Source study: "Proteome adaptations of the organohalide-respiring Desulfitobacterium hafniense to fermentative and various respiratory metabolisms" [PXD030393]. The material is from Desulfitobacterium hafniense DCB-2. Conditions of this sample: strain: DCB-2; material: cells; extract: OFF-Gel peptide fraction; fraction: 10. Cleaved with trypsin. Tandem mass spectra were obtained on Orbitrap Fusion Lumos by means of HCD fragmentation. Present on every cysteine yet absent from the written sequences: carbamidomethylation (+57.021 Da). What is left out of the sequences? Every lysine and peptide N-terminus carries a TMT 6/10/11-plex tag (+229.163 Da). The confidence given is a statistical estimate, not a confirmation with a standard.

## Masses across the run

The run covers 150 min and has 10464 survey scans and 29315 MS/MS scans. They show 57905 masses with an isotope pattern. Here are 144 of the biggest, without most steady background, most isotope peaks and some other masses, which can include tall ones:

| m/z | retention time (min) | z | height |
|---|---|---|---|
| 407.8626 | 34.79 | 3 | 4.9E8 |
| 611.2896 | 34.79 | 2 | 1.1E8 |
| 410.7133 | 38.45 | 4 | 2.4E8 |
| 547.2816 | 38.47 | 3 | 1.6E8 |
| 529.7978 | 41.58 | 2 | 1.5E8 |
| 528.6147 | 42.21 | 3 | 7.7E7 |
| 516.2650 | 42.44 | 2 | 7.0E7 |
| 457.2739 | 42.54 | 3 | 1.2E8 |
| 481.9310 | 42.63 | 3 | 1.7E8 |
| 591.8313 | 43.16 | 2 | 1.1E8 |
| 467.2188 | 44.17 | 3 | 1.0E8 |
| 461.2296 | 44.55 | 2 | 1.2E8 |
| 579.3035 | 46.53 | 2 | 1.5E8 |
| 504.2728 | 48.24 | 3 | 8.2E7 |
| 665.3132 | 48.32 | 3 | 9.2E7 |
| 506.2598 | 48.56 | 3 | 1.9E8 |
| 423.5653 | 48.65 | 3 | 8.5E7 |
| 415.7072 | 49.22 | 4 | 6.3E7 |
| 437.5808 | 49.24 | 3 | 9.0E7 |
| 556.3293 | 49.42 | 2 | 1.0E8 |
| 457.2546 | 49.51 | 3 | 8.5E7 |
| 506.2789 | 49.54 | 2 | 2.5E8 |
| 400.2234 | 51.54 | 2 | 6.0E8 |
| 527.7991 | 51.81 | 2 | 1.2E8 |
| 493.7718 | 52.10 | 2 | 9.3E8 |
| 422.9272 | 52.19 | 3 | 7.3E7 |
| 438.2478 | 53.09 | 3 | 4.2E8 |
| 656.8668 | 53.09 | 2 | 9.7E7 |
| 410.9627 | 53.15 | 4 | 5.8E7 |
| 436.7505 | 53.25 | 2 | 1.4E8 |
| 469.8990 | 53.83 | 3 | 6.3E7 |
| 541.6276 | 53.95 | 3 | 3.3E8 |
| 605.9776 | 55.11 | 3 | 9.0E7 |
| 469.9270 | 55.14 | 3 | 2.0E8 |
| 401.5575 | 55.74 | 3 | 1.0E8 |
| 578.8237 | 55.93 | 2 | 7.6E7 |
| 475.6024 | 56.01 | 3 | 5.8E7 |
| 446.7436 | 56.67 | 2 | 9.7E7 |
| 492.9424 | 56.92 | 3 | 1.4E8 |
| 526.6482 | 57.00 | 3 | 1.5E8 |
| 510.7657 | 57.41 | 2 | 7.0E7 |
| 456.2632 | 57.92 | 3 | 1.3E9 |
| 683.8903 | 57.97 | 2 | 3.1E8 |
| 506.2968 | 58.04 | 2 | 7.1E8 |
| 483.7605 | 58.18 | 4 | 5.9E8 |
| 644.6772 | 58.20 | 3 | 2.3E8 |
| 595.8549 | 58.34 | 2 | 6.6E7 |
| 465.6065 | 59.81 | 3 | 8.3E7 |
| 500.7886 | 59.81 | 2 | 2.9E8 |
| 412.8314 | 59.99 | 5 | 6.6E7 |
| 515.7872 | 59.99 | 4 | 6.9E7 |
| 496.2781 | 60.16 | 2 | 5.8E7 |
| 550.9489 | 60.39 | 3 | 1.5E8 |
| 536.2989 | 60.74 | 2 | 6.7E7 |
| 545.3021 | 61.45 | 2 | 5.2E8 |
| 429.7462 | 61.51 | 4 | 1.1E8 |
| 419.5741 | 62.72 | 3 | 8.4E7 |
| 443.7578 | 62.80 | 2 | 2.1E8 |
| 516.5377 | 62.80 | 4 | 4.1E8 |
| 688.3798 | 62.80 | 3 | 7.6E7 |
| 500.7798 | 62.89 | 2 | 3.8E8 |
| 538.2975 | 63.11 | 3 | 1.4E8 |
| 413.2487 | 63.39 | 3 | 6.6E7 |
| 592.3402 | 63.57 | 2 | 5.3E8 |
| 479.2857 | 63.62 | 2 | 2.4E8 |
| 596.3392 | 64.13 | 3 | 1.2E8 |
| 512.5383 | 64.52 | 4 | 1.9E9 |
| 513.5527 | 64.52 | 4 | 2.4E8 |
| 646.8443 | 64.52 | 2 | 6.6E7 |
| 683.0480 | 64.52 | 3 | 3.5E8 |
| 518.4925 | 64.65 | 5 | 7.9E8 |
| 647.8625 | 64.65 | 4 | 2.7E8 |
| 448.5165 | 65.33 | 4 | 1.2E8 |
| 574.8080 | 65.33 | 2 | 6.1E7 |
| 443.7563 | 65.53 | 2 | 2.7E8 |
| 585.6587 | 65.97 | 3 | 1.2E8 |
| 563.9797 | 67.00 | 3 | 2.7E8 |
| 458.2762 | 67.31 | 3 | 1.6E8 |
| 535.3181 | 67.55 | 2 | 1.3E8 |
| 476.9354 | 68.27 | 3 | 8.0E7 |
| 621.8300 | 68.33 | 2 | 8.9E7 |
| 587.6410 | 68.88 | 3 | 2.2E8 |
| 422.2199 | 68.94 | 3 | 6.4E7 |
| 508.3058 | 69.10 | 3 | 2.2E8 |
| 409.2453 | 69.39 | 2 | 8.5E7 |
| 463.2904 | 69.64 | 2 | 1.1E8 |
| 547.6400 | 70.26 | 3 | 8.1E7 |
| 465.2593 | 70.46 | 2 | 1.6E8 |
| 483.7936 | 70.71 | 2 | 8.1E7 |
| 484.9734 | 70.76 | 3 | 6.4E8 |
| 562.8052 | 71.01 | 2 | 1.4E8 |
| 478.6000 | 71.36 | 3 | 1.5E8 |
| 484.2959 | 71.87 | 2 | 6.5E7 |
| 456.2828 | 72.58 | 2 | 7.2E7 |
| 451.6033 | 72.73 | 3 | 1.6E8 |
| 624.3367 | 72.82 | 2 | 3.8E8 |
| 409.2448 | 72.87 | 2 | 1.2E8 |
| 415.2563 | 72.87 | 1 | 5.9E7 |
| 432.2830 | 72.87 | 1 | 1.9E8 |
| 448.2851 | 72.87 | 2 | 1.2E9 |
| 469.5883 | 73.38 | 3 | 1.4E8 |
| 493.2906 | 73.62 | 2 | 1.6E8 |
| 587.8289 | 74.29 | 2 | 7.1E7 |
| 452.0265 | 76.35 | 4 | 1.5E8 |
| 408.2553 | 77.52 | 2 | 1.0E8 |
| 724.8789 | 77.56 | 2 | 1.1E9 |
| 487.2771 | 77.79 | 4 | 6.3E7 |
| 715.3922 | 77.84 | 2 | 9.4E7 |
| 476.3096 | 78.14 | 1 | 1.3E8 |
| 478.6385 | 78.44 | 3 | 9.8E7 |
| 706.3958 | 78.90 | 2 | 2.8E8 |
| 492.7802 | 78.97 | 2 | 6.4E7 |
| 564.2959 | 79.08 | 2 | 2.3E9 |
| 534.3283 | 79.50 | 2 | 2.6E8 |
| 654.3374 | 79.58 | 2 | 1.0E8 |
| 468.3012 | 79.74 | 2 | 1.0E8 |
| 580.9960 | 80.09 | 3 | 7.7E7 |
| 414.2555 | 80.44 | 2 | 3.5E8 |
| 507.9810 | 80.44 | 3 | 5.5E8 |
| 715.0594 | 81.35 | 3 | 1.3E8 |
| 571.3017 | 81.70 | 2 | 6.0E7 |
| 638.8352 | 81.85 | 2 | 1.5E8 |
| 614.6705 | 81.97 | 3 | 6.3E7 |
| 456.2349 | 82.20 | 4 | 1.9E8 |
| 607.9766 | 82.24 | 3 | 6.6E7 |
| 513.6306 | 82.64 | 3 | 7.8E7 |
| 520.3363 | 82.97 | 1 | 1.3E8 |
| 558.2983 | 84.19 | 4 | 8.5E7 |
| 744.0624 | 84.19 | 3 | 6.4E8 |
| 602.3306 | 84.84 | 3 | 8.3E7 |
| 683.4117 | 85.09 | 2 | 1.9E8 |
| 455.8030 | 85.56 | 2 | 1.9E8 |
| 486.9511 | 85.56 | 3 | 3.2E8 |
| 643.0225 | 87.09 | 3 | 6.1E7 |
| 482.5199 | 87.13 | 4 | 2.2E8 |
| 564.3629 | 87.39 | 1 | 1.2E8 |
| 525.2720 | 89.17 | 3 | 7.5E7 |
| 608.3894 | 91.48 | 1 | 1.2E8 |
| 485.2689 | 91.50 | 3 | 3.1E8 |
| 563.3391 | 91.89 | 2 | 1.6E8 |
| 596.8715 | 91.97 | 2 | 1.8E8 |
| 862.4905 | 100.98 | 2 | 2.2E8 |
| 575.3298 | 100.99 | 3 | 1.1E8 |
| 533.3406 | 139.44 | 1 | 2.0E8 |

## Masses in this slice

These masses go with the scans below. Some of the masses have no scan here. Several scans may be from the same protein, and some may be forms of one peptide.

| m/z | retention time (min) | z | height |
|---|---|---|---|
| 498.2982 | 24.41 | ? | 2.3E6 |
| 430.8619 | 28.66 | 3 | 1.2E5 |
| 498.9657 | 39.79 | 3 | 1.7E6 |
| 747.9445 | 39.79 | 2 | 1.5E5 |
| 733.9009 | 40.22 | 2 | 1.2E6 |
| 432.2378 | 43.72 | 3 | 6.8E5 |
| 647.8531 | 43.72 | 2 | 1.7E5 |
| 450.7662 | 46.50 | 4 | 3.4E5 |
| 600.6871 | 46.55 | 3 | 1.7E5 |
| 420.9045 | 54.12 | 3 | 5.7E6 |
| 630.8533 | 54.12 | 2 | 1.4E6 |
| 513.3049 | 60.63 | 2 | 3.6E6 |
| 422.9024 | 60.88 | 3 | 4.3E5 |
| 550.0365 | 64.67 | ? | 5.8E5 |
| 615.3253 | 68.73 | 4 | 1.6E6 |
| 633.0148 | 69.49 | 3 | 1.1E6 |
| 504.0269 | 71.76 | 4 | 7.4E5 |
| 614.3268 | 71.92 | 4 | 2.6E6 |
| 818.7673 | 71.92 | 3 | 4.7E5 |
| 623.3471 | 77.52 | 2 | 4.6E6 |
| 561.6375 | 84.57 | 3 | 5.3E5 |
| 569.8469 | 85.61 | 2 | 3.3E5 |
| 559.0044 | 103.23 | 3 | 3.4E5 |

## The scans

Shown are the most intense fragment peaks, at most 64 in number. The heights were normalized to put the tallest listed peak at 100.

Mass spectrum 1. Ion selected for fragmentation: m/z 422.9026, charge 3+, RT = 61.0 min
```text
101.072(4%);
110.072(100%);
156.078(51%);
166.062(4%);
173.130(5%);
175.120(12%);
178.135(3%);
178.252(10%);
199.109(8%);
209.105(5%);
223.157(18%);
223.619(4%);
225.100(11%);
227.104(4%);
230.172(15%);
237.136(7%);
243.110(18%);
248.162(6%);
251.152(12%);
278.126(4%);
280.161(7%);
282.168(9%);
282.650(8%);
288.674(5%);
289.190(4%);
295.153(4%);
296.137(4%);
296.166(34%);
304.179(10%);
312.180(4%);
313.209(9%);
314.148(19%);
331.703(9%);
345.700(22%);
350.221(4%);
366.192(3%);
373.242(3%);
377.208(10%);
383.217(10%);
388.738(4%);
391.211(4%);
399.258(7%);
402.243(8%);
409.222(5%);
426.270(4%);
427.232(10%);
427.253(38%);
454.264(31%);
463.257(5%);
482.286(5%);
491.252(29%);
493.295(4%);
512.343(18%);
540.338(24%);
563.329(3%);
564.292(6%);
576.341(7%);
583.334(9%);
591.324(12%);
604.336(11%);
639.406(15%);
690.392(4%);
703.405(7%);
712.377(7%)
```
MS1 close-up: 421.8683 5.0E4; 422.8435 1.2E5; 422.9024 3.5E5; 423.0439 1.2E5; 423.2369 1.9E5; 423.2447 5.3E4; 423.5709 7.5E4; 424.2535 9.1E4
Top hit: M[Oxidation]NIVHIASH [99%]
Interpreted peaks: 110.072 = imm. H; 156.078 = y1+; 427.253 = b2-CH4SO+; 491.252 = b2+; 540.338 = b3-CH4SO+; 314.148 = y3+; 223.157 = int HI-CO; 243.110 = y2+; 639.406 = b4-CH4SO+; 230.172 = cleaved tag; 251.152 = int HI; 604.336 = b3+; 225.100 = y2-H2O+; 427.232 = y4+; 377.208 = b1+; 282.650 = y5++; 576.341 = a3+; 237.136 = int VH; 703.405 = b4+; 564.292 = y5+; 409.222 = y4-H2O+; 463.257 = a2+; 296.137 = y3-H2O+; 350.221 = int IVH

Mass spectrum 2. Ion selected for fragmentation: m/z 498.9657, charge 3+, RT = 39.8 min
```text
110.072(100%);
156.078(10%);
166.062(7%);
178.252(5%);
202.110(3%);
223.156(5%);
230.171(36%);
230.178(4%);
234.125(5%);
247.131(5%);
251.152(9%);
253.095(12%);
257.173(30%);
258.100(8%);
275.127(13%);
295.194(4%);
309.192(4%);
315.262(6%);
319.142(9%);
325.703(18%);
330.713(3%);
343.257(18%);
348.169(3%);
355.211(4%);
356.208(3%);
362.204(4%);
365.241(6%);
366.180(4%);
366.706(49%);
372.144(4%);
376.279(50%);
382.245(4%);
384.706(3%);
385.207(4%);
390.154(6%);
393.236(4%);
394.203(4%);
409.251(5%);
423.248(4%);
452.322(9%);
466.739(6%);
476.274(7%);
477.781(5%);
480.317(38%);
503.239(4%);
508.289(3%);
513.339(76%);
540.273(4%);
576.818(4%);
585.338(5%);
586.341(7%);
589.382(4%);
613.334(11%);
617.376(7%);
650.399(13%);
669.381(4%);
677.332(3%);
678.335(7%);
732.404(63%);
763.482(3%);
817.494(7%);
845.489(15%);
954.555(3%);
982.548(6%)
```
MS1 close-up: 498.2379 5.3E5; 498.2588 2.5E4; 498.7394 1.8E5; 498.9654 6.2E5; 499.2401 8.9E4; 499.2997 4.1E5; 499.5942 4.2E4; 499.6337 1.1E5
Top hit: LHHDIHHK [99%]
Interpreted peaks: 110.072 = imm. H; 513.339 = y2+; 732.404 = b4+; 376.279 = y1+; 366.706 = b4++; 480.317 = b2+; 230.171 = cleaved tag; 257.173 = y2++; 343.257 = b1+; 325.703 = y3++; 845.489 = b5+; 650.399 = y3+; 275.127 = int HH; 253.095 = int HD; 452.322 = a2+; 251.152 = int IH; 817.494 = a5+; 617.376 = b3+; 315.262 = a1+; 982.548 = b6+; 390.154 = int HHD; 223.156 = int IH-CO; 247.131 = int HH-CO; 382.245 = y4++; 366.180 = int HDI; 589.382 = a3+; 309.192 = b3++; 503.239 = int HHDI; 576.818 = y7++; 423.248 = b5++; 508.289 = y6++; 954.555 = a6+; 763.482 = y4+

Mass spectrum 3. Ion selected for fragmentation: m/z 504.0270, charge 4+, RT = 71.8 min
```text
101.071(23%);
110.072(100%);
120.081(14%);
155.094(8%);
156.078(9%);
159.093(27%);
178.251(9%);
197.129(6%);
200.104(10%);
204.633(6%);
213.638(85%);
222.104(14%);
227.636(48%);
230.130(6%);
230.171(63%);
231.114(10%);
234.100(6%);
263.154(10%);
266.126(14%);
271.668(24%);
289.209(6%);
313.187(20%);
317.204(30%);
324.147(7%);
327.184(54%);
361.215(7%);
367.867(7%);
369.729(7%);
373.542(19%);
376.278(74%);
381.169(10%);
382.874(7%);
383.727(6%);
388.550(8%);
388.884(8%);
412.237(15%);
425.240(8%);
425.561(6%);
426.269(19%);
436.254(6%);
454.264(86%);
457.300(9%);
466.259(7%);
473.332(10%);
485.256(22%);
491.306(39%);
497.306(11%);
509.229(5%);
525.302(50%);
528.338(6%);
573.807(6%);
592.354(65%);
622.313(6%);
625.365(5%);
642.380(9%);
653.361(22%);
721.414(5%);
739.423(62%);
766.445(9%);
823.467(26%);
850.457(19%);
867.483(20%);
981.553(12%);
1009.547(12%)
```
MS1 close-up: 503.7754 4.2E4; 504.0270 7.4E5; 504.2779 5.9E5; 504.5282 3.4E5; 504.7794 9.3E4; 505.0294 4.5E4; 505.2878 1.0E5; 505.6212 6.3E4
Top hit: SHAQIGWHQFTDK [99%]
Interpreted peaks: 110.072 = imm. H; 454.264 = b2+; 376.278 = y1+; 592.354 = y3+; 230.171 = cleaved tag; 739.423 = y4+; 327.184 = b4++; 525.302 = b3+; 227.636 = b2++; 491.306 = y2+; 317.204 = b1+; 159.093 = imm. W; 823.467 = b6+; 101.071 = imm. Q; 653.361 = b4+; 485.256 = int QIGW; 867.483 = y5+; 313.187 = int AQI; 426.269 = a2+; 850.457 = y5-NH3+; 412.237 = b6++; 120.081 = imm. F; 266.126 = int HQ; 1009.547 = b7+; 981.553 = a7+; 497.306 = a3+; 263.154 = b3++; 200.104 = int AQ; 381.169 = int GWH; 766.445 = b5+; 425.240 = y5-H2O++; 324.147 = int WH; 382.874 = b8+++; 436.254 = b2-H2O+; 289.209 = a1+; 573.807 = b8++; 383.727 = b5++; 425.561 = b9+++; 721.414 = y4-H2O+; 509.229 = int GWHQ; 625.365 = a4+

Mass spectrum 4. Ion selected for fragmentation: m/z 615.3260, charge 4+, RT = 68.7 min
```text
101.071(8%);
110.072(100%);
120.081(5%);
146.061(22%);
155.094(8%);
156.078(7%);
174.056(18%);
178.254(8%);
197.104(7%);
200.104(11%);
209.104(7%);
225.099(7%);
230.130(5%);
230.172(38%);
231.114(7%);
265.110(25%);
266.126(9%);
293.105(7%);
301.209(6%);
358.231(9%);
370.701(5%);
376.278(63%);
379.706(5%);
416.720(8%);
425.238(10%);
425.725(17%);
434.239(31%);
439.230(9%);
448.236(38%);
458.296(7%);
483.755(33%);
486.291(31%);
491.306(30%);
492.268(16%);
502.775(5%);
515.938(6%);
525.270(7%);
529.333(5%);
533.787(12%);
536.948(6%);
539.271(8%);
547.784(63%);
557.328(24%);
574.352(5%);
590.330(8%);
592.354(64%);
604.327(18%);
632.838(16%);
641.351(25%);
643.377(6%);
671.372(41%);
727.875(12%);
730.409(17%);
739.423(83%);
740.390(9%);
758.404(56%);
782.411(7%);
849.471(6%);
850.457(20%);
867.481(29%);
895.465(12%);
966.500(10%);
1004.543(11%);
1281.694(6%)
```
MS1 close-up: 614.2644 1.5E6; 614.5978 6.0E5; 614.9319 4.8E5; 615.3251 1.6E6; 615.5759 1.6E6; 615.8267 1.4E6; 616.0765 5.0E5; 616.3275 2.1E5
Compared with scan 3, the neutral mass is about 445.20 Da heavier. Shared peaks include scan 3's y1+, y2+, y3+, y4+ and y5+.
Top hit: AGQANSHAQIGW[Trp->Kynurenin]HQFTDK [90%]
Interpreted peaks: 110.072 = imm. H; 739.423 = y4+; 592.354 = y3+; 547.784 = b9++; 376.278 = y1+; 758.404 = b6+; 671.372 = b5+; 230.172 = cleaved tag; 448.236 = b7++; 483.755 = b8++; 486.291 = b3+; 491.306 = y2+; 867.481 = y5+; 557.328 = b4+; 850.457 = y5-NH3+; 604.327 = b10++; 730.409 = a6+; 632.838 = b11++; 895.465 = b7+; 727.875 = b12++; 1004.543 = y6+; 200.104 = int QA; 966.500 = b8+; 425.238 = y5-H2O++; 740.390 = b6-H2O+; 266.126 = int HQ; 439.230 = b7-H2O++; 358.231 = b2+; 539.271 = b9-NH3++; 101.071 = imm. Q; 197.104 = int SH-CO; 782.411 = y11++; 458.296 = a3+; 225.099 = int SH; 209.104 = int HA; 643.377 = a5+; 849.471 = y5-H2O+; 301.209 = b1+; 529.333 = a4+; 502.775 = y6++; 120.081 = imm. F

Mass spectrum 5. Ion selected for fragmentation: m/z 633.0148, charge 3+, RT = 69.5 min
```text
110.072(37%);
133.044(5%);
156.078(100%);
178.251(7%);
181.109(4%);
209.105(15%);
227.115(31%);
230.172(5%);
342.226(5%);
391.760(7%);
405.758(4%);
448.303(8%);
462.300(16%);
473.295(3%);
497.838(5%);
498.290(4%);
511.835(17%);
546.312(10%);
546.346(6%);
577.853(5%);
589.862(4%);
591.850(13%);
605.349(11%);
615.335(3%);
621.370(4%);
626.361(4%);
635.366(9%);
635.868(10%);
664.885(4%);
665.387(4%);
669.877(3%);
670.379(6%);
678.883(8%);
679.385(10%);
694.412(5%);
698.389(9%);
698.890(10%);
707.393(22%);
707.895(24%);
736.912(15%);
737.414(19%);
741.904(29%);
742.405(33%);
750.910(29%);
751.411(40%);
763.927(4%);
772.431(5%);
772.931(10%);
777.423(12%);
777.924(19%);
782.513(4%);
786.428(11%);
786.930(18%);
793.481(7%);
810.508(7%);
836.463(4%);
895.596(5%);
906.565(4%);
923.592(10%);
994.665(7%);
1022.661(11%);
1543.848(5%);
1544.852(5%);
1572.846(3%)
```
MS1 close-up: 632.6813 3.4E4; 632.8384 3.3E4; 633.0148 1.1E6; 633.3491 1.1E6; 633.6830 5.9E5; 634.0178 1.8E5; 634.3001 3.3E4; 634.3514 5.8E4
Top hit: ERPVVLVCSSGSAVAH [98%]
Interpreted peaks: 156.078 = y1+; 751.411 = b12++ M+1; 110.072 = imm. H; 742.405 = b12-H2O++ M+1; 227.115 = y2+; 750.910 = b12++; 741.904 = b12-H2O++; 707.895 = b11++ M+1; 707.393 = b11++; 777.924 = b13-H2O++ M+1; 786.930 = b13++ M+1; 511.835 = b7++; 462.300 = b6++; 209.105 = y2-H2O+; 591.850 = b8++; 777.423 = b13-H2O++; 1022.661 = b7+; 786.428 = b13++; 698.890 = b11-H2O++ M+1; 679.385 = b10++ M+1; 923.592 = b6+; 635.868 = b9++ M+1; 635.366 = b9++; 698.389 = b11-H2O++; 678.883 = b10++; 994.665 = a7+; 793.481 = b5-NH3+; 810.508 = b5+; 230.172 = cleaved tag; 133.044 = imm. C(cam); 895.596 = a6+; 694.412 = b4-NH3+; 498.290 = b2-NH3+; 405.758 = b5++; 782.513 = a5+; 906.565 = b6-NH3+; 626.361 = b9-H2O++; 669.877 = b10-H2O++

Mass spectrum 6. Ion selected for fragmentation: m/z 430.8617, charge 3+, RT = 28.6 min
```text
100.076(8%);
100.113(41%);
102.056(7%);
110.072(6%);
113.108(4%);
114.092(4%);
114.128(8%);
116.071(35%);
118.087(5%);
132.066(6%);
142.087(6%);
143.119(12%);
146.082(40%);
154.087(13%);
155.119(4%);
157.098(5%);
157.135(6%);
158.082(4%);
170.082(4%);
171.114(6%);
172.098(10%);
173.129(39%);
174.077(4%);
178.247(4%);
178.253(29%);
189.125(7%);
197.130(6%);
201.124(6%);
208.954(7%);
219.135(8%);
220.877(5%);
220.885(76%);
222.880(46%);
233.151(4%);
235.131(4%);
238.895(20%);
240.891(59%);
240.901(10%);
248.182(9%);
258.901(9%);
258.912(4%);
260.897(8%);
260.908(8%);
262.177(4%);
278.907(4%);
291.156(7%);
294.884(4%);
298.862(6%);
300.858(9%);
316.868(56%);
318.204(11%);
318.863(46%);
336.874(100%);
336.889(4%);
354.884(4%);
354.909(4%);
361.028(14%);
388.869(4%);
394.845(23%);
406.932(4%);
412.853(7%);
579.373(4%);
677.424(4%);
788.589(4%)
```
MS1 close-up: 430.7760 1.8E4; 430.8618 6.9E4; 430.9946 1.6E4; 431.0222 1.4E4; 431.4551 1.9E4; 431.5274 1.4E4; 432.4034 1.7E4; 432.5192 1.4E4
Top hit: no reliable match

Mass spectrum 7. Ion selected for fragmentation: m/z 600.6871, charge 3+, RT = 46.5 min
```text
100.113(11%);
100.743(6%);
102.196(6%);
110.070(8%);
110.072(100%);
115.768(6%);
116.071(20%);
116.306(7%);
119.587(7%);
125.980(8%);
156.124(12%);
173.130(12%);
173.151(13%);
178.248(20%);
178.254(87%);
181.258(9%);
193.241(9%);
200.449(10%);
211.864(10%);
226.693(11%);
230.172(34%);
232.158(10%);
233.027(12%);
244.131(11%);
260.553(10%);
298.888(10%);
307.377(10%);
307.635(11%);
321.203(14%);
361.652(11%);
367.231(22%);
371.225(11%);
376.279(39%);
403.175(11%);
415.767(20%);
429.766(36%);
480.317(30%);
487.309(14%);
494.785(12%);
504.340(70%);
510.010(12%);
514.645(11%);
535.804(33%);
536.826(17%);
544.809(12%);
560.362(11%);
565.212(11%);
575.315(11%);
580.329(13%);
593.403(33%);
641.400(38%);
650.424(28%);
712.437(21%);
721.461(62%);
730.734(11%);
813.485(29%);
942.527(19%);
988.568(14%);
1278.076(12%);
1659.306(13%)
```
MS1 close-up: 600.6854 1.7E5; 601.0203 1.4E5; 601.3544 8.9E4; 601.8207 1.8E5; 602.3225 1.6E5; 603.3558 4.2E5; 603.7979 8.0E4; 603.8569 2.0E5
Top hit: HLIGAHETAHQK [99%]
Interpreted peaks: 110.072 = imm. H; 504.340 = y2+; 721.461 = b5+; 376.279 = y1+; 641.400 = y3+; 429.766 = b6++; 230.172 = cleaved tag; 535.804 = b8-H2O++; 593.403 = b3+; 480.317 = b2+; 813.485 = y5+; 650.424 = b4+; 367.231 = b1+; 712.437 = y4+; 942.527 = y6+; 321.203 = y3++; 487.309 = y2-NH3+; 580.329 = b9++; 544.809 = b8++

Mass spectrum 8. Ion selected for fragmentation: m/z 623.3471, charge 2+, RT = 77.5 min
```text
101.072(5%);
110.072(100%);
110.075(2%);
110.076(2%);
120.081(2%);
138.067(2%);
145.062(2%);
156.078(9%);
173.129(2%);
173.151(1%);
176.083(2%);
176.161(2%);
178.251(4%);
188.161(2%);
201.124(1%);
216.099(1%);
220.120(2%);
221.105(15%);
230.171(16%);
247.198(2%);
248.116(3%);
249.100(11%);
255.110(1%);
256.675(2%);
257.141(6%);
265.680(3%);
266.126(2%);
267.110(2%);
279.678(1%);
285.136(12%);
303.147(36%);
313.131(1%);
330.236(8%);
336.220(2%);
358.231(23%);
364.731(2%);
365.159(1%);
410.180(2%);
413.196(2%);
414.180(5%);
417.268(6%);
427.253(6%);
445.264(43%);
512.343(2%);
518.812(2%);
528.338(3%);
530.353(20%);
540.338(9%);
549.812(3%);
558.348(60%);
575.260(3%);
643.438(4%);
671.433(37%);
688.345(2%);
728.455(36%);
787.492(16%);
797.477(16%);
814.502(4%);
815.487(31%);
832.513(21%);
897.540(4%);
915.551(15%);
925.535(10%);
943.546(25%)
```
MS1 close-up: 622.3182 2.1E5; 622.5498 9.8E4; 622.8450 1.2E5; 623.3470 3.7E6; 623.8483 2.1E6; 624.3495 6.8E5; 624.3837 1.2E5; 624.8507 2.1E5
Top hit: QSIIGSQHF [99%]
Interpreted peaks: 110.072 = imm. H; 558.348 = b3+; 445.264 = b2+; 671.433 = b4+; 728.455 = b5+; 303.147 = y2+; 815.487 = b6+; 943.546 = b7+; 358.231 = b1+; 530.353 = a3+; 230.171 = cleaved tag; 787.492 = a6+; 797.477 = b6-H2O+; 915.551 = a7+; 285.136 = y2-H2O+; 925.535 = b7-H2O+; 540.338 = b3-H2O+; 330.236 = a1+; 427.253 = b2-H2O+; 417.268 = a2+; 101.072 = imm. Q; 414.180 = y3-NH3+; 643.438 = a4+; 575.260 = y5+; 120.081 = imm. F; 145.062 = int GS; 413.196 = y3-H2O+; 688.345 = y6+; 410.180 = int GSQH; 173.129 = int SI-CO; 266.126 = int QH; 201.124 = int SI; 216.099 = int SQ

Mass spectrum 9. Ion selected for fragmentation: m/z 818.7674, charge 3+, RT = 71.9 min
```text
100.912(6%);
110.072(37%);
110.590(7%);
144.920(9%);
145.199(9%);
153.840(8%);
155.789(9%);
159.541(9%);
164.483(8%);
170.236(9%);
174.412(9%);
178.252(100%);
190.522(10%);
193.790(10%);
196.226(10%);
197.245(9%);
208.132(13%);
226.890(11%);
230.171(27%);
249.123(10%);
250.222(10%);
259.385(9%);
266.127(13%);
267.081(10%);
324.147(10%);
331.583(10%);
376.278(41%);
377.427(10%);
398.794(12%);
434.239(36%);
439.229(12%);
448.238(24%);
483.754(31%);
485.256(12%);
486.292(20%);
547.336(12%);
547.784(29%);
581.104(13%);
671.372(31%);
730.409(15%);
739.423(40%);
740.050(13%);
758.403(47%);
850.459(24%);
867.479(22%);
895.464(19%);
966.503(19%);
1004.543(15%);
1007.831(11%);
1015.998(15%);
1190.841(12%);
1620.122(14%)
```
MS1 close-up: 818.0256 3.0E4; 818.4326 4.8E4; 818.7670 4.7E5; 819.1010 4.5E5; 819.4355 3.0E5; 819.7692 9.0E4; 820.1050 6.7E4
Relative to scan 4, the neutral mass is about 3.99 Da lighter. Shared peaks include that scan's b7++, b8+, b8++, b9++, y1+, y4+, y5+ and y6+.
Top hit: AGQANSHAQIGWHQFTDK [99%]
Interpreted peaks: 758.403 = b6+; 376.278 = y1+; 739.423 = y4+; 110.072 = imm. H; 671.372 = b5+; 483.754 = b8++; 547.784 = b9++; 230.171 = cleaved tag; 448.238 = b7++; 850.459 = y5-NH3+; 867.479 = y5+; 486.292 = b3+; 895.464 = b7+; 966.503 = b8+; 730.409 = a6+; 1004.543 = y6+; 266.127 = int HQ; 485.256 = int QIGW; 439.229 = b7-H2O++; 324.147 = int WH; 249.123 = int FT

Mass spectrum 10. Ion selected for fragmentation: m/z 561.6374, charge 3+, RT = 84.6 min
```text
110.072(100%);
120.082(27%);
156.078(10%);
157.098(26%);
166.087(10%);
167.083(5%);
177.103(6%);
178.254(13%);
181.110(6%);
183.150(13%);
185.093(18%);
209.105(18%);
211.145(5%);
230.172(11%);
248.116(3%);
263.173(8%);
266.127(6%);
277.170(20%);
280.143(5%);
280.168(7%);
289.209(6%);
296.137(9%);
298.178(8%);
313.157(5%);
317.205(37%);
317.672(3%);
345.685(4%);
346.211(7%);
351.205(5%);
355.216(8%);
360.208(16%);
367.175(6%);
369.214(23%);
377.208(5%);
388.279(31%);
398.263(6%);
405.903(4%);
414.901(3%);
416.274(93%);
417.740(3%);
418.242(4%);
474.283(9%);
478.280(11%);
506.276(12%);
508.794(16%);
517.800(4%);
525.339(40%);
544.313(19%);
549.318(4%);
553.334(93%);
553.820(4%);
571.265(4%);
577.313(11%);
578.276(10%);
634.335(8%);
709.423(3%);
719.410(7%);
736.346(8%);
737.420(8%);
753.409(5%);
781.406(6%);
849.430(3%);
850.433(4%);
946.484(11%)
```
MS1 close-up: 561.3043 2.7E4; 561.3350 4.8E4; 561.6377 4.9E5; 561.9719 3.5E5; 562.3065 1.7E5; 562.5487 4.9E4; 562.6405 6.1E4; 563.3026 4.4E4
Top hit: SVHPSPLSAHAGFF [99%]
Interpreted peaks: 110.072 = imm. H; 416.274 = b2+; 553.334 = b3+; 525.339 = a3+; 317.205 = b1+; 388.279 = a2+; 120.082 = imm. F; 157.098 = int PS-CO; 369.214 = b5++; 277.170 = b3++; 544.313 = b9-H2O++; 185.093 = int PS; 209.105 = int AH; 508.794 = b8-H2O++; 360.208 = b5-H2O++; 183.150 = int PL-CO; 506.276 = int PLSAH; 946.484 = y9+; 230.172 = cleaved tag; 577.313 = int PLSAHA; 578.276 = y5+; 166.087 = y1+; 296.137 = int SAH; 474.283 = b7++; 737.420 = b5+; 298.178 = int SPL; 736.346 = y7+; 719.410 = b5-H2O+; 280.168 = int SPL-H2O; 181.110 = int AH-CO; 398.263 = b2-H2O+; 289.209 = a1+; 367.175 = int SAHA; 266.127 = int HAG; 280.143 = int AHA; 167.083 = int PS-H2O; 313.157 = y2+; 211.145 = int PL; 517.800 = b8++; 850.433 = y8+ M+1; 849.430 = y8+; 709.423 = a5+; 417.740 = b6++

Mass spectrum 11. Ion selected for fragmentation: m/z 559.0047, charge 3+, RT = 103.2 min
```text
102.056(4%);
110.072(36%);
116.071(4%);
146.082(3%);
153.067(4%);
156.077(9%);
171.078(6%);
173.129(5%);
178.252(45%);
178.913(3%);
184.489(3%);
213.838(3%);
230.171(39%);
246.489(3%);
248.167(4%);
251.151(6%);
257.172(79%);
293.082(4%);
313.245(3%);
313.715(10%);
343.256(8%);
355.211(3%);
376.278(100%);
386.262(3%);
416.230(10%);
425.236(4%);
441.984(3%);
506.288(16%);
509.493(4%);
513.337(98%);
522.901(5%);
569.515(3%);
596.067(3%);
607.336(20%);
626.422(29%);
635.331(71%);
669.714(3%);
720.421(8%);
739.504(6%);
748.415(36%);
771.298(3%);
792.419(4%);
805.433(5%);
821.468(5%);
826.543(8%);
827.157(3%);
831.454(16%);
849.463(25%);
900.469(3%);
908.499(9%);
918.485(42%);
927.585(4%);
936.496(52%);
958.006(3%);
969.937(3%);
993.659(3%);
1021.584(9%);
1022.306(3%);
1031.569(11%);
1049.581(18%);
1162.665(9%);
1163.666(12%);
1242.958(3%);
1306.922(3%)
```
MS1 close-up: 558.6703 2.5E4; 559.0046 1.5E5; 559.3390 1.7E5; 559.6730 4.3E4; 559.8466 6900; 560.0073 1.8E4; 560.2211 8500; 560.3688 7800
Top hit: LM[Dioxidation]EITSLLHK [90%]
Interpreted peaks: 376.278 = y1+; 513.337 = y2+; 257.172 = y2++; 635.331 = b3+; 936.496 = b6+; 918.485 = b6-H2O+; 230.171 = cleaved tag; 110.072 = imm. H; 748.415 = b4+; 626.422 = y3+; 849.463 = b5+; 607.336 = a3+; 1049.581 = b7+; 831.454 = b5-H2O+; 506.288 = b2+; 1163.666 = b8+ M+1; 1031.569 = b7-H2O+; 313.715 = y3++; 908.499 = a6+; 1021.584 = a7+; 1162.665 = b8+; 343.256 = b1+; 720.421 = a4+; 826.543 = y5+; 251.151 = int LH; 739.504 = y4+; 821.468 = a5+; 293.082 = int M[Dioxidation]E; 102.056 = imm. E; 927.585 = y6+

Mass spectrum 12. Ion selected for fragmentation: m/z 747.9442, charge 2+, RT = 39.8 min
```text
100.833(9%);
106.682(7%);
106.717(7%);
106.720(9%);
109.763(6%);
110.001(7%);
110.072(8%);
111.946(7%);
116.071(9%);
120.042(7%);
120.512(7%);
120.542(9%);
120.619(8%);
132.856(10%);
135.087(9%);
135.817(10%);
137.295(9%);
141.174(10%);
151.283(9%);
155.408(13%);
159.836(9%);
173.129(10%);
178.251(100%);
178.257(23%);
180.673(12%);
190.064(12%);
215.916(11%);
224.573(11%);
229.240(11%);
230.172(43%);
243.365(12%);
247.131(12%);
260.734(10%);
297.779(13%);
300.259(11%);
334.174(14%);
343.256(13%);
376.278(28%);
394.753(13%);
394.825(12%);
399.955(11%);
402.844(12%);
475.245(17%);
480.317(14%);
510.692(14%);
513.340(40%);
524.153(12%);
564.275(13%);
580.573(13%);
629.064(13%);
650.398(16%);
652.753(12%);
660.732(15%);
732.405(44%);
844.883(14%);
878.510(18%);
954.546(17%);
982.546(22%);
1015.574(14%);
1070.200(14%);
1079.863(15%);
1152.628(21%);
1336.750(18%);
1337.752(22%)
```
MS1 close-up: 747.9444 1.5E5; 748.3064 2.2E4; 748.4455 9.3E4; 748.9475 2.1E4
The same neutral mass as scan 2, at another charge and at about the same time. Shared peaks include that scan's b1+, b2+, b4+, b6+, y1+, y2+ and y3+.
Top hit: LHHDIHHK [99%]
Interpreted peaks: 732.405 = b4+; 230.172 = cleaved tag; 513.340 = y2+; 376.278 = y1+; 982.546 = b6+; 1152.628 = y7+; 878.510 = y5+; 650.398 = y3+; 480.317 = b2+; 1015.574 = y6+; 343.256 = b1+; 110.072 = imm. H

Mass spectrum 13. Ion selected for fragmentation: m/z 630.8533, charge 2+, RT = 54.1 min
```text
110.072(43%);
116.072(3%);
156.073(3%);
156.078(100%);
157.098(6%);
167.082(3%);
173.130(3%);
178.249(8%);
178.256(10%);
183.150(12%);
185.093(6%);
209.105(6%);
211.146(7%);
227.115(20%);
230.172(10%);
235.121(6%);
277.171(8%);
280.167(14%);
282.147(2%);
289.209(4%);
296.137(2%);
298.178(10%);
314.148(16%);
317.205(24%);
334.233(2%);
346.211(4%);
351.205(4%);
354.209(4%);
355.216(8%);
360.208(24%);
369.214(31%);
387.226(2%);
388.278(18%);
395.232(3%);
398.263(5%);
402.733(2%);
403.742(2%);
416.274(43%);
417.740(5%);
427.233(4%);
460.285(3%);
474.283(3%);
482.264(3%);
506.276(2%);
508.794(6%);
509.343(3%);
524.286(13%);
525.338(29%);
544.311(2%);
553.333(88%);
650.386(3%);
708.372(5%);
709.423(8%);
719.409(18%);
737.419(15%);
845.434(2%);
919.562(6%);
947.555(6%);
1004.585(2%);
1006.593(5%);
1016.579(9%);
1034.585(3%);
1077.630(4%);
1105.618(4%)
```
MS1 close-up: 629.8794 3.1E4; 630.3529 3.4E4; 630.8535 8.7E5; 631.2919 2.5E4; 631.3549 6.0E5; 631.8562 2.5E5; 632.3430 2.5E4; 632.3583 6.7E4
Against scan 10, this peptide measures about 422.20 Da lighter. The peaks in common include that scan's b1+, b2+, b3+, b5+, b5++, b6++ and b7++. Moved by the same mass: scan 10's y5+ to 156.078 (y1+ here), y7+ to 314.148 (y3+ here), y8+ to 427.233 (y4+ here), y9+ to 524.286 (y5+ here).
Top hit: SVHPSPLSAH [99%]
Interpreted peaks: 156.078 = y1+; 553.333 = b3+; 110.072 = imm. H; 416.274 = b2+; 369.214 = b5++; 525.338 = a3+; 317.205 = b1+; 360.208 = b5-H2O++; 227.115 = y2+; 388.278 = a2+; 719.409 = b5-H2O+; 314.148 = y3+; 737.419 = b5+; 280.167 = int SPL-H2O; 524.286 = y5+; 183.150 = int PL-CO; 230.172 = cleaved tag; 298.178 = int SPL; 1016.579 = b8-H2O+; 709.423 = a5+; 211.146 = int PL; 508.794 = b8-H2O++; 919.562 = a7+; 185.093 = int PS; 209.105 = y2-H2O+; 947.555 = b7+; 157.098 = int PS-CO; 235.121 = int HP; 417.740 = b6++; 708.372 = y7+; 398.263 = b2-H2O+; 1006.593 = a8+; 289.209 = a1+; 1105.618 = b9+; 1077.630 = a9+; 427.233 = y4+; 167.082 = int PS-H2O; 650.386 = b4+; 482.264 = int PSPLS; 474.283 = b7++; 1034.585 = b8+; 395.232 = int PSPL; 282.147 = int PSP; 544.311 = b9-H2O++; 845.434 = y8+; 506.276 = y5-H2O+; 296.137 = y3-H2O+

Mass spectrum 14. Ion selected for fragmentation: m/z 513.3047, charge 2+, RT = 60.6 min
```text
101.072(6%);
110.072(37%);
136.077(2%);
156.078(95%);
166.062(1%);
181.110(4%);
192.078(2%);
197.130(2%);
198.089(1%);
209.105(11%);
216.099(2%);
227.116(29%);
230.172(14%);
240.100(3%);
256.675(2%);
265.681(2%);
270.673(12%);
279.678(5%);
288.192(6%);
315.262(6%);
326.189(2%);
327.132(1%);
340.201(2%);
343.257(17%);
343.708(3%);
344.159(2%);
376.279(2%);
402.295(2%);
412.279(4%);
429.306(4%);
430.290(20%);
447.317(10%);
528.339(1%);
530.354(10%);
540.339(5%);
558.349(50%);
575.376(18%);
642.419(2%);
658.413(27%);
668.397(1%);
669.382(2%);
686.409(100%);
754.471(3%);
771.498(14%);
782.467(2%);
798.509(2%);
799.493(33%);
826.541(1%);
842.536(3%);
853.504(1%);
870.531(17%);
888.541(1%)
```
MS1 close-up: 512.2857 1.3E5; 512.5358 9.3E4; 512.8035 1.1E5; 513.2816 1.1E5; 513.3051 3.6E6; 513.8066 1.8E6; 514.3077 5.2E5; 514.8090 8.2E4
Top hit: LSQQIAH [99%]
Interpreted peaks: 686.409 = b4+; 156.078 = y1+; 558.349 = b3+; 110.072 = imm. H; 799.493 = b5+; 227.116 = y2+; 658.413 = a4+; 430.290 = b2+; 343.257 = b1+; 870.531 = b6+; 230.172 = cleaved tag; 771.498 = a5+; 209.105 = y2-H2O+; 530.354 = a3+; 101.072 = imm. Q; 315.262 = a1+; 540.339 = b3-H2O+; 412.279 = b2-H2O+; 842.536 = a6+; 216.099 = int SQ; 340.201 = y3+; 344.159 = int SQQ; 669.382 = b4-NH3+; 782.467 = b5-NH3+; 402.295 = a2+; 198.089 = int SQ-H2O; 853.504 = b6-NH3+; 668.397 = b4-H2O+

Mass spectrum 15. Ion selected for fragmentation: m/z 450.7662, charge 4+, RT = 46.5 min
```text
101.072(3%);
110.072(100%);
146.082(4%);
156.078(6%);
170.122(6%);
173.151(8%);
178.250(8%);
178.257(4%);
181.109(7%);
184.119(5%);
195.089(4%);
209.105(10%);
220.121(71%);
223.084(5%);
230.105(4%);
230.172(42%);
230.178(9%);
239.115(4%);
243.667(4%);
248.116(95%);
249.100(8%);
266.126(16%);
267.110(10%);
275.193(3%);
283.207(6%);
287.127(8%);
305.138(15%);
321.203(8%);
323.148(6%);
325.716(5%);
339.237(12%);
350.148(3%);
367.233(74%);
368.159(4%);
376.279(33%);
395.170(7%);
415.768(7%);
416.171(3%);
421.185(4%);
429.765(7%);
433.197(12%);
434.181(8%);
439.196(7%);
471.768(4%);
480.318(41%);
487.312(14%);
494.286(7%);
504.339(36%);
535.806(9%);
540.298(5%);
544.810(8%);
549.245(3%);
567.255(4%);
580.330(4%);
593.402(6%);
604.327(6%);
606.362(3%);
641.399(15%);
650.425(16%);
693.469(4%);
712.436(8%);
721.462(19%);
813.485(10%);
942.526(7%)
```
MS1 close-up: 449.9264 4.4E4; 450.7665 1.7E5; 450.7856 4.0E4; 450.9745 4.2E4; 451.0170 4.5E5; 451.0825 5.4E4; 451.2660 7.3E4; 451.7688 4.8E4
Same neutral mass as scan 7, in a different charge state and at about the same time. Recurring here: scan 7's b9++, y1+, y2+, y3+, y3++, y4+, y5+ and y6+.
Top hit: HLIGAHETAHQK [99%]
Interpreted peaks: 110.072 = imm. H; 367.233 = b1+; 230.172 = cleaved tag; 480.318 = b2+; 504.339 = y2+; 376.279 = y1+; 721.462 = b5+; 266.126 = int HQ; 650.425 = b4+; 641.399 = y3+; 487.312 = y2-NH3+; 339.237 = a1+; 813.485 = y5+; 267.110 = int HE; 209.105 = int AH; 535.806 = b8-H2O++; 712.436 = y4+; 249.100 = int HE-H2O; 544.810 = b8++; 321.203 = y3++; 395.170 = int GAHE; 942.526 = y6+; 439.196 = int AHET; 429.765 = b6++; 494.286 = b7++; 181.109 = int AH-CO; 604.327 = y9++; 593.402 = b3+; 540.298 = y7++; 325.716 = b4++; 184.119 = b1++; 471.768 = y6++; 693.469 = a5+; 239.115 = int HE-CO; 368.159 = int HET; 580.330 = b9++; 101.072 = imm. Q; 350.148 = int HET-H2O

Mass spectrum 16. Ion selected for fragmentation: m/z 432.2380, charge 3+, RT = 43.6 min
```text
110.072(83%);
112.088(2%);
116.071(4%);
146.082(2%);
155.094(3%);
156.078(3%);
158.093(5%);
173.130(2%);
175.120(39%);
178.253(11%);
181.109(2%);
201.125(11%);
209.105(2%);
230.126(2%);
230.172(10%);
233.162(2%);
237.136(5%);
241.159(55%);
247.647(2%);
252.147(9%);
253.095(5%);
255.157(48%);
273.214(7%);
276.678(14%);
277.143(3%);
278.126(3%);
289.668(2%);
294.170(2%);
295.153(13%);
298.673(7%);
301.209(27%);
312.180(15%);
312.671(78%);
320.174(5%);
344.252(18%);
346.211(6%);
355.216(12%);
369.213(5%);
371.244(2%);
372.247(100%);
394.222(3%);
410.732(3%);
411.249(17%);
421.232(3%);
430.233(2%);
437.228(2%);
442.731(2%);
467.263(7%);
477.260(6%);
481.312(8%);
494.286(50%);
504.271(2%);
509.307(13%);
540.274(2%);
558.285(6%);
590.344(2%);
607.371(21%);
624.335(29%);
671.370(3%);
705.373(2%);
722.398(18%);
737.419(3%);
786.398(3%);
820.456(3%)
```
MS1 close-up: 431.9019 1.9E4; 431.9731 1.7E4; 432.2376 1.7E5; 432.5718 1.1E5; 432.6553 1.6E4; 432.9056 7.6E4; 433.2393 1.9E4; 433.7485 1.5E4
Top hit: AAHDIM[Oxidation]VHR [99%]
Interpreted peaks: 372.247 = b2+; 110.072 = imm. H; 312.671 = b4++; 494.286 = y4-CH4SO+; 255.157 = b3++; 175.120 = y1+; 624.335 = b4+; 301.209 = b1+; 607.371 = y5-CH4SO+; 344.252 = a2+; 722.398 = y6-CH4SO+; 411.249 = y3+; 312.180 = y2+; 295.153 = y2-NH3+; 509.307 = b3+; 230.172 = cleaved tag; 481.312 = a3+; 273.214 = a1+; 558.285 = y4+; 369.213 = b5++; 253.095 = int HD; 158.093 = y1-NH3+; 237.136 = int VH; 394.222 = y3-NH3+; 820.456 = b6-CH4SO+; 671.370 = y5+; 737.419 = b5+; 786.398 = y6+; 540.274 = y4-H2O+; 181.109 = int AH-CO; 112.088 = imm. R-NH3; 294.170 = y2-H2O+; 442.731 = b6++; 209.105 = int AH

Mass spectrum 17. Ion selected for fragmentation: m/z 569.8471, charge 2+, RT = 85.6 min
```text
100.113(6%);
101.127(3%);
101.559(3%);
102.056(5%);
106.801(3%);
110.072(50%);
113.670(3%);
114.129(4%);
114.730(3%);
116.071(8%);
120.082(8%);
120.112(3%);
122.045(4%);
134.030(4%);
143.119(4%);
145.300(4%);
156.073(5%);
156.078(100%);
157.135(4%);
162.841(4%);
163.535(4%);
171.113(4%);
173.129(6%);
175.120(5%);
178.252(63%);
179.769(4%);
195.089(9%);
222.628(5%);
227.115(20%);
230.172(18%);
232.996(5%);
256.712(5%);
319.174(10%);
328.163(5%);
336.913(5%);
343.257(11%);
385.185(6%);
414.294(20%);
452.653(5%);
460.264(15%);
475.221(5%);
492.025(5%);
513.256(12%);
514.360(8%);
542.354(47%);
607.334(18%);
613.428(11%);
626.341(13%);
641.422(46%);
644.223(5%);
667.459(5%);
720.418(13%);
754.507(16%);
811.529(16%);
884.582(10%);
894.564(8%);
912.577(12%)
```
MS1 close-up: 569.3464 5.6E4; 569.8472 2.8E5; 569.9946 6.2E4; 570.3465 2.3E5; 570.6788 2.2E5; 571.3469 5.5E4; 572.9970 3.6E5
Top hit: LAQVLGTAH [99%]
Interpreted peaks: 156.078 = y1+; 110.072 = imm. H; 542.354 = b3+; 641.422 = b4+; 414.294 = b2+; 227.115 = y2+; 230.172 = cleaved tag; 754.507 = b5+; 811.529 = b6+; 912.577 = b7+; 343.257 = b1+; 613.428 = a4+; 884.582 = a7+; 514.360 = a3+; 894.564 = b7-H2O+; 385.185 = y4+; 328.163 = y3+; 171.113 = int LG; 143.119 = int LG-CO

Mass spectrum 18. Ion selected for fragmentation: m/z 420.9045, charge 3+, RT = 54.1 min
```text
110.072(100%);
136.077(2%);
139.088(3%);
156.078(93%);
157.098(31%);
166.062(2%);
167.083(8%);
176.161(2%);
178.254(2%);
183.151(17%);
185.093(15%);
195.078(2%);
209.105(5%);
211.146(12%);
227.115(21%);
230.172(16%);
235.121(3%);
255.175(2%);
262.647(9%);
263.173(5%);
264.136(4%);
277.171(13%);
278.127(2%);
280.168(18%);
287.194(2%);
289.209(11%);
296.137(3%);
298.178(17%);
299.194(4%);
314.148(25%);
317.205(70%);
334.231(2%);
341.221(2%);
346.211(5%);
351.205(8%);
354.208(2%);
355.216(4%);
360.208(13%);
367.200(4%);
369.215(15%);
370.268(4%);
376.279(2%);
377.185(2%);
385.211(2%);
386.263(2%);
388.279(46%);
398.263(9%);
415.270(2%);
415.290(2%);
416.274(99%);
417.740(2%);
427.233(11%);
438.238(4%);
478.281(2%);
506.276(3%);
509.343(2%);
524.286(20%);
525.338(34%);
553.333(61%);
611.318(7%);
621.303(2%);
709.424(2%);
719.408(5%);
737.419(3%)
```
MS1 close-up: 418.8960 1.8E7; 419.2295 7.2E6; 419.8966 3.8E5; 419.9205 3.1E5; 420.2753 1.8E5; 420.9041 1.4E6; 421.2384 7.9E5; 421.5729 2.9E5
Same neutral mass as scan 13, in a different charge state and at about the same time. Recurring here: scan 13's b5+, b5++, b6++, y1+, y2+, y3+, y4+ and y5+.
Top hit: SVHPSPLSAH [99%]
Interpreted peaks: 110.072 = imm. H; 416.274 = b2+; 156.078 = y1+; 317.205 = b1+; 553.333 = b3+; 388.279 = a2+; 525.338 = a3+; 157.098 = int PS-CO; 314.148 = y3+; 227.115 = y2+; 524.286 = y5+; 280.168 = int SPL-H2O; 183.151 = int PL-CO; 298.178 = int SPL; 230.172 = cleaved tag; 185.093 = int PS; 369.215 = b5++; 277.171 = b3++; 360.208 = b5-H2O++; 211.146 = int PL; 427.233 = y4+; 289.209 = a1+; 398.263 = b2-H2O+; 262.647 = y5++; 167.083 = int PS-H2O; 611.318 = y6+; 209.105 = y2-H2O+; 719.408 = b5-H2O+; 235.121 = int HP; 296.137 = y3-H2O+; 506.276 = y5-H2O+; 737.419 = b5+; 709.424 = a5+; 385.211 = int SPLS; 417.740 = b6++

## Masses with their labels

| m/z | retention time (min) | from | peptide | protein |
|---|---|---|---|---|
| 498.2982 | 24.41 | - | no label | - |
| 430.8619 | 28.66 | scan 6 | no label | - |
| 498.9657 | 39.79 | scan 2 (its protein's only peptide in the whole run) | LHHDIHHK | Superoxide dismutase (B8G178) (rests on one peptide) |
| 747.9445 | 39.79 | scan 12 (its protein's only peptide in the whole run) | LHHDIHHK | Superoxide dismutase (B8G178) (rests on one peptide) |
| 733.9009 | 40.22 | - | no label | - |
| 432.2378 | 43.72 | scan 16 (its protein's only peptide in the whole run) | AAHDIM[Oxidation]VHR | Transcriptional regulator, CdaR (B8FRW9) (rests on one peptide) |
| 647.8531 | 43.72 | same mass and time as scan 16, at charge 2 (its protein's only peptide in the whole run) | AAHDIM[Oxidation]VHR | Transcriptional regulator, CdaR (B8FRW9) (rests on one peptide) |
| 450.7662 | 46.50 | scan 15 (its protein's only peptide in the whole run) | HLIGAHETAHQK | Uncharacterized protein (B8FXX9) (rests on one peptide) |
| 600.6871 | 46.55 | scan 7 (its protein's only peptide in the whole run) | HLIGAHETAHQK | Uncharacterized protein (B8FXX9) (rests on one peptide) |
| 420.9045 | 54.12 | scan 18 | SVHPSPLSAH | ung |
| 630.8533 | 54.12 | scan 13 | SVHPSPLSAH | ung |
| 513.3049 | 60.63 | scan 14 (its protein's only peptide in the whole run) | LSQQIAH | Serine/threonine protein kinase (B8FRF8) (rests on one peptide) |
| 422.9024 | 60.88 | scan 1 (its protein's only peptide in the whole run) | M[Oxidation]NIVHIASH | Glycosyl transferase group 1 (B8FTU2) (rests on one peptide) |
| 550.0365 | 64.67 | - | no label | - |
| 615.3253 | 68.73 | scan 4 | AGQANSHAQIGW[Trp->Kynurenin]HQFTDK | ung |
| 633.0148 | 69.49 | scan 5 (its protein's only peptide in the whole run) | ERPVVLVCSSGSAVAH | menD (rests on one peptide) |
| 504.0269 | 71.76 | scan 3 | SHAQIGWHQFTDK | ung |
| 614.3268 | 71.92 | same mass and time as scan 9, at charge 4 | AGQANSHAQIGWHQFTDK | ung |
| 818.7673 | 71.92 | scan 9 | AGQANSHAQIGWHQFTDK | ung |
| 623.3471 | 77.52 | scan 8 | QSIIGSQHF | ung |
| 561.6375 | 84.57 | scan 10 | SVHPSPLSAHAGFF | ung |
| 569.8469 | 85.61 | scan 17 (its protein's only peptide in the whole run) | LAQVLGTAH | Cyclic nucleotide-binding protein (B8G1E0) (rests on one peptide) |
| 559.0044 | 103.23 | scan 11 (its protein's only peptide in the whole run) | LM[Dioxidation]EITSLLHK | PRC-barrel domain-containing protein (B8G023) (rests on one peptide) |

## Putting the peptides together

- Scans 3, 4, 8, 9, 10, 13 and 18: 5 peptides of Uracil-DNA glycosylase (ung, B8FSV8). These scans cover residues 129-146, 171-179 and 183-196 of its 223 residues.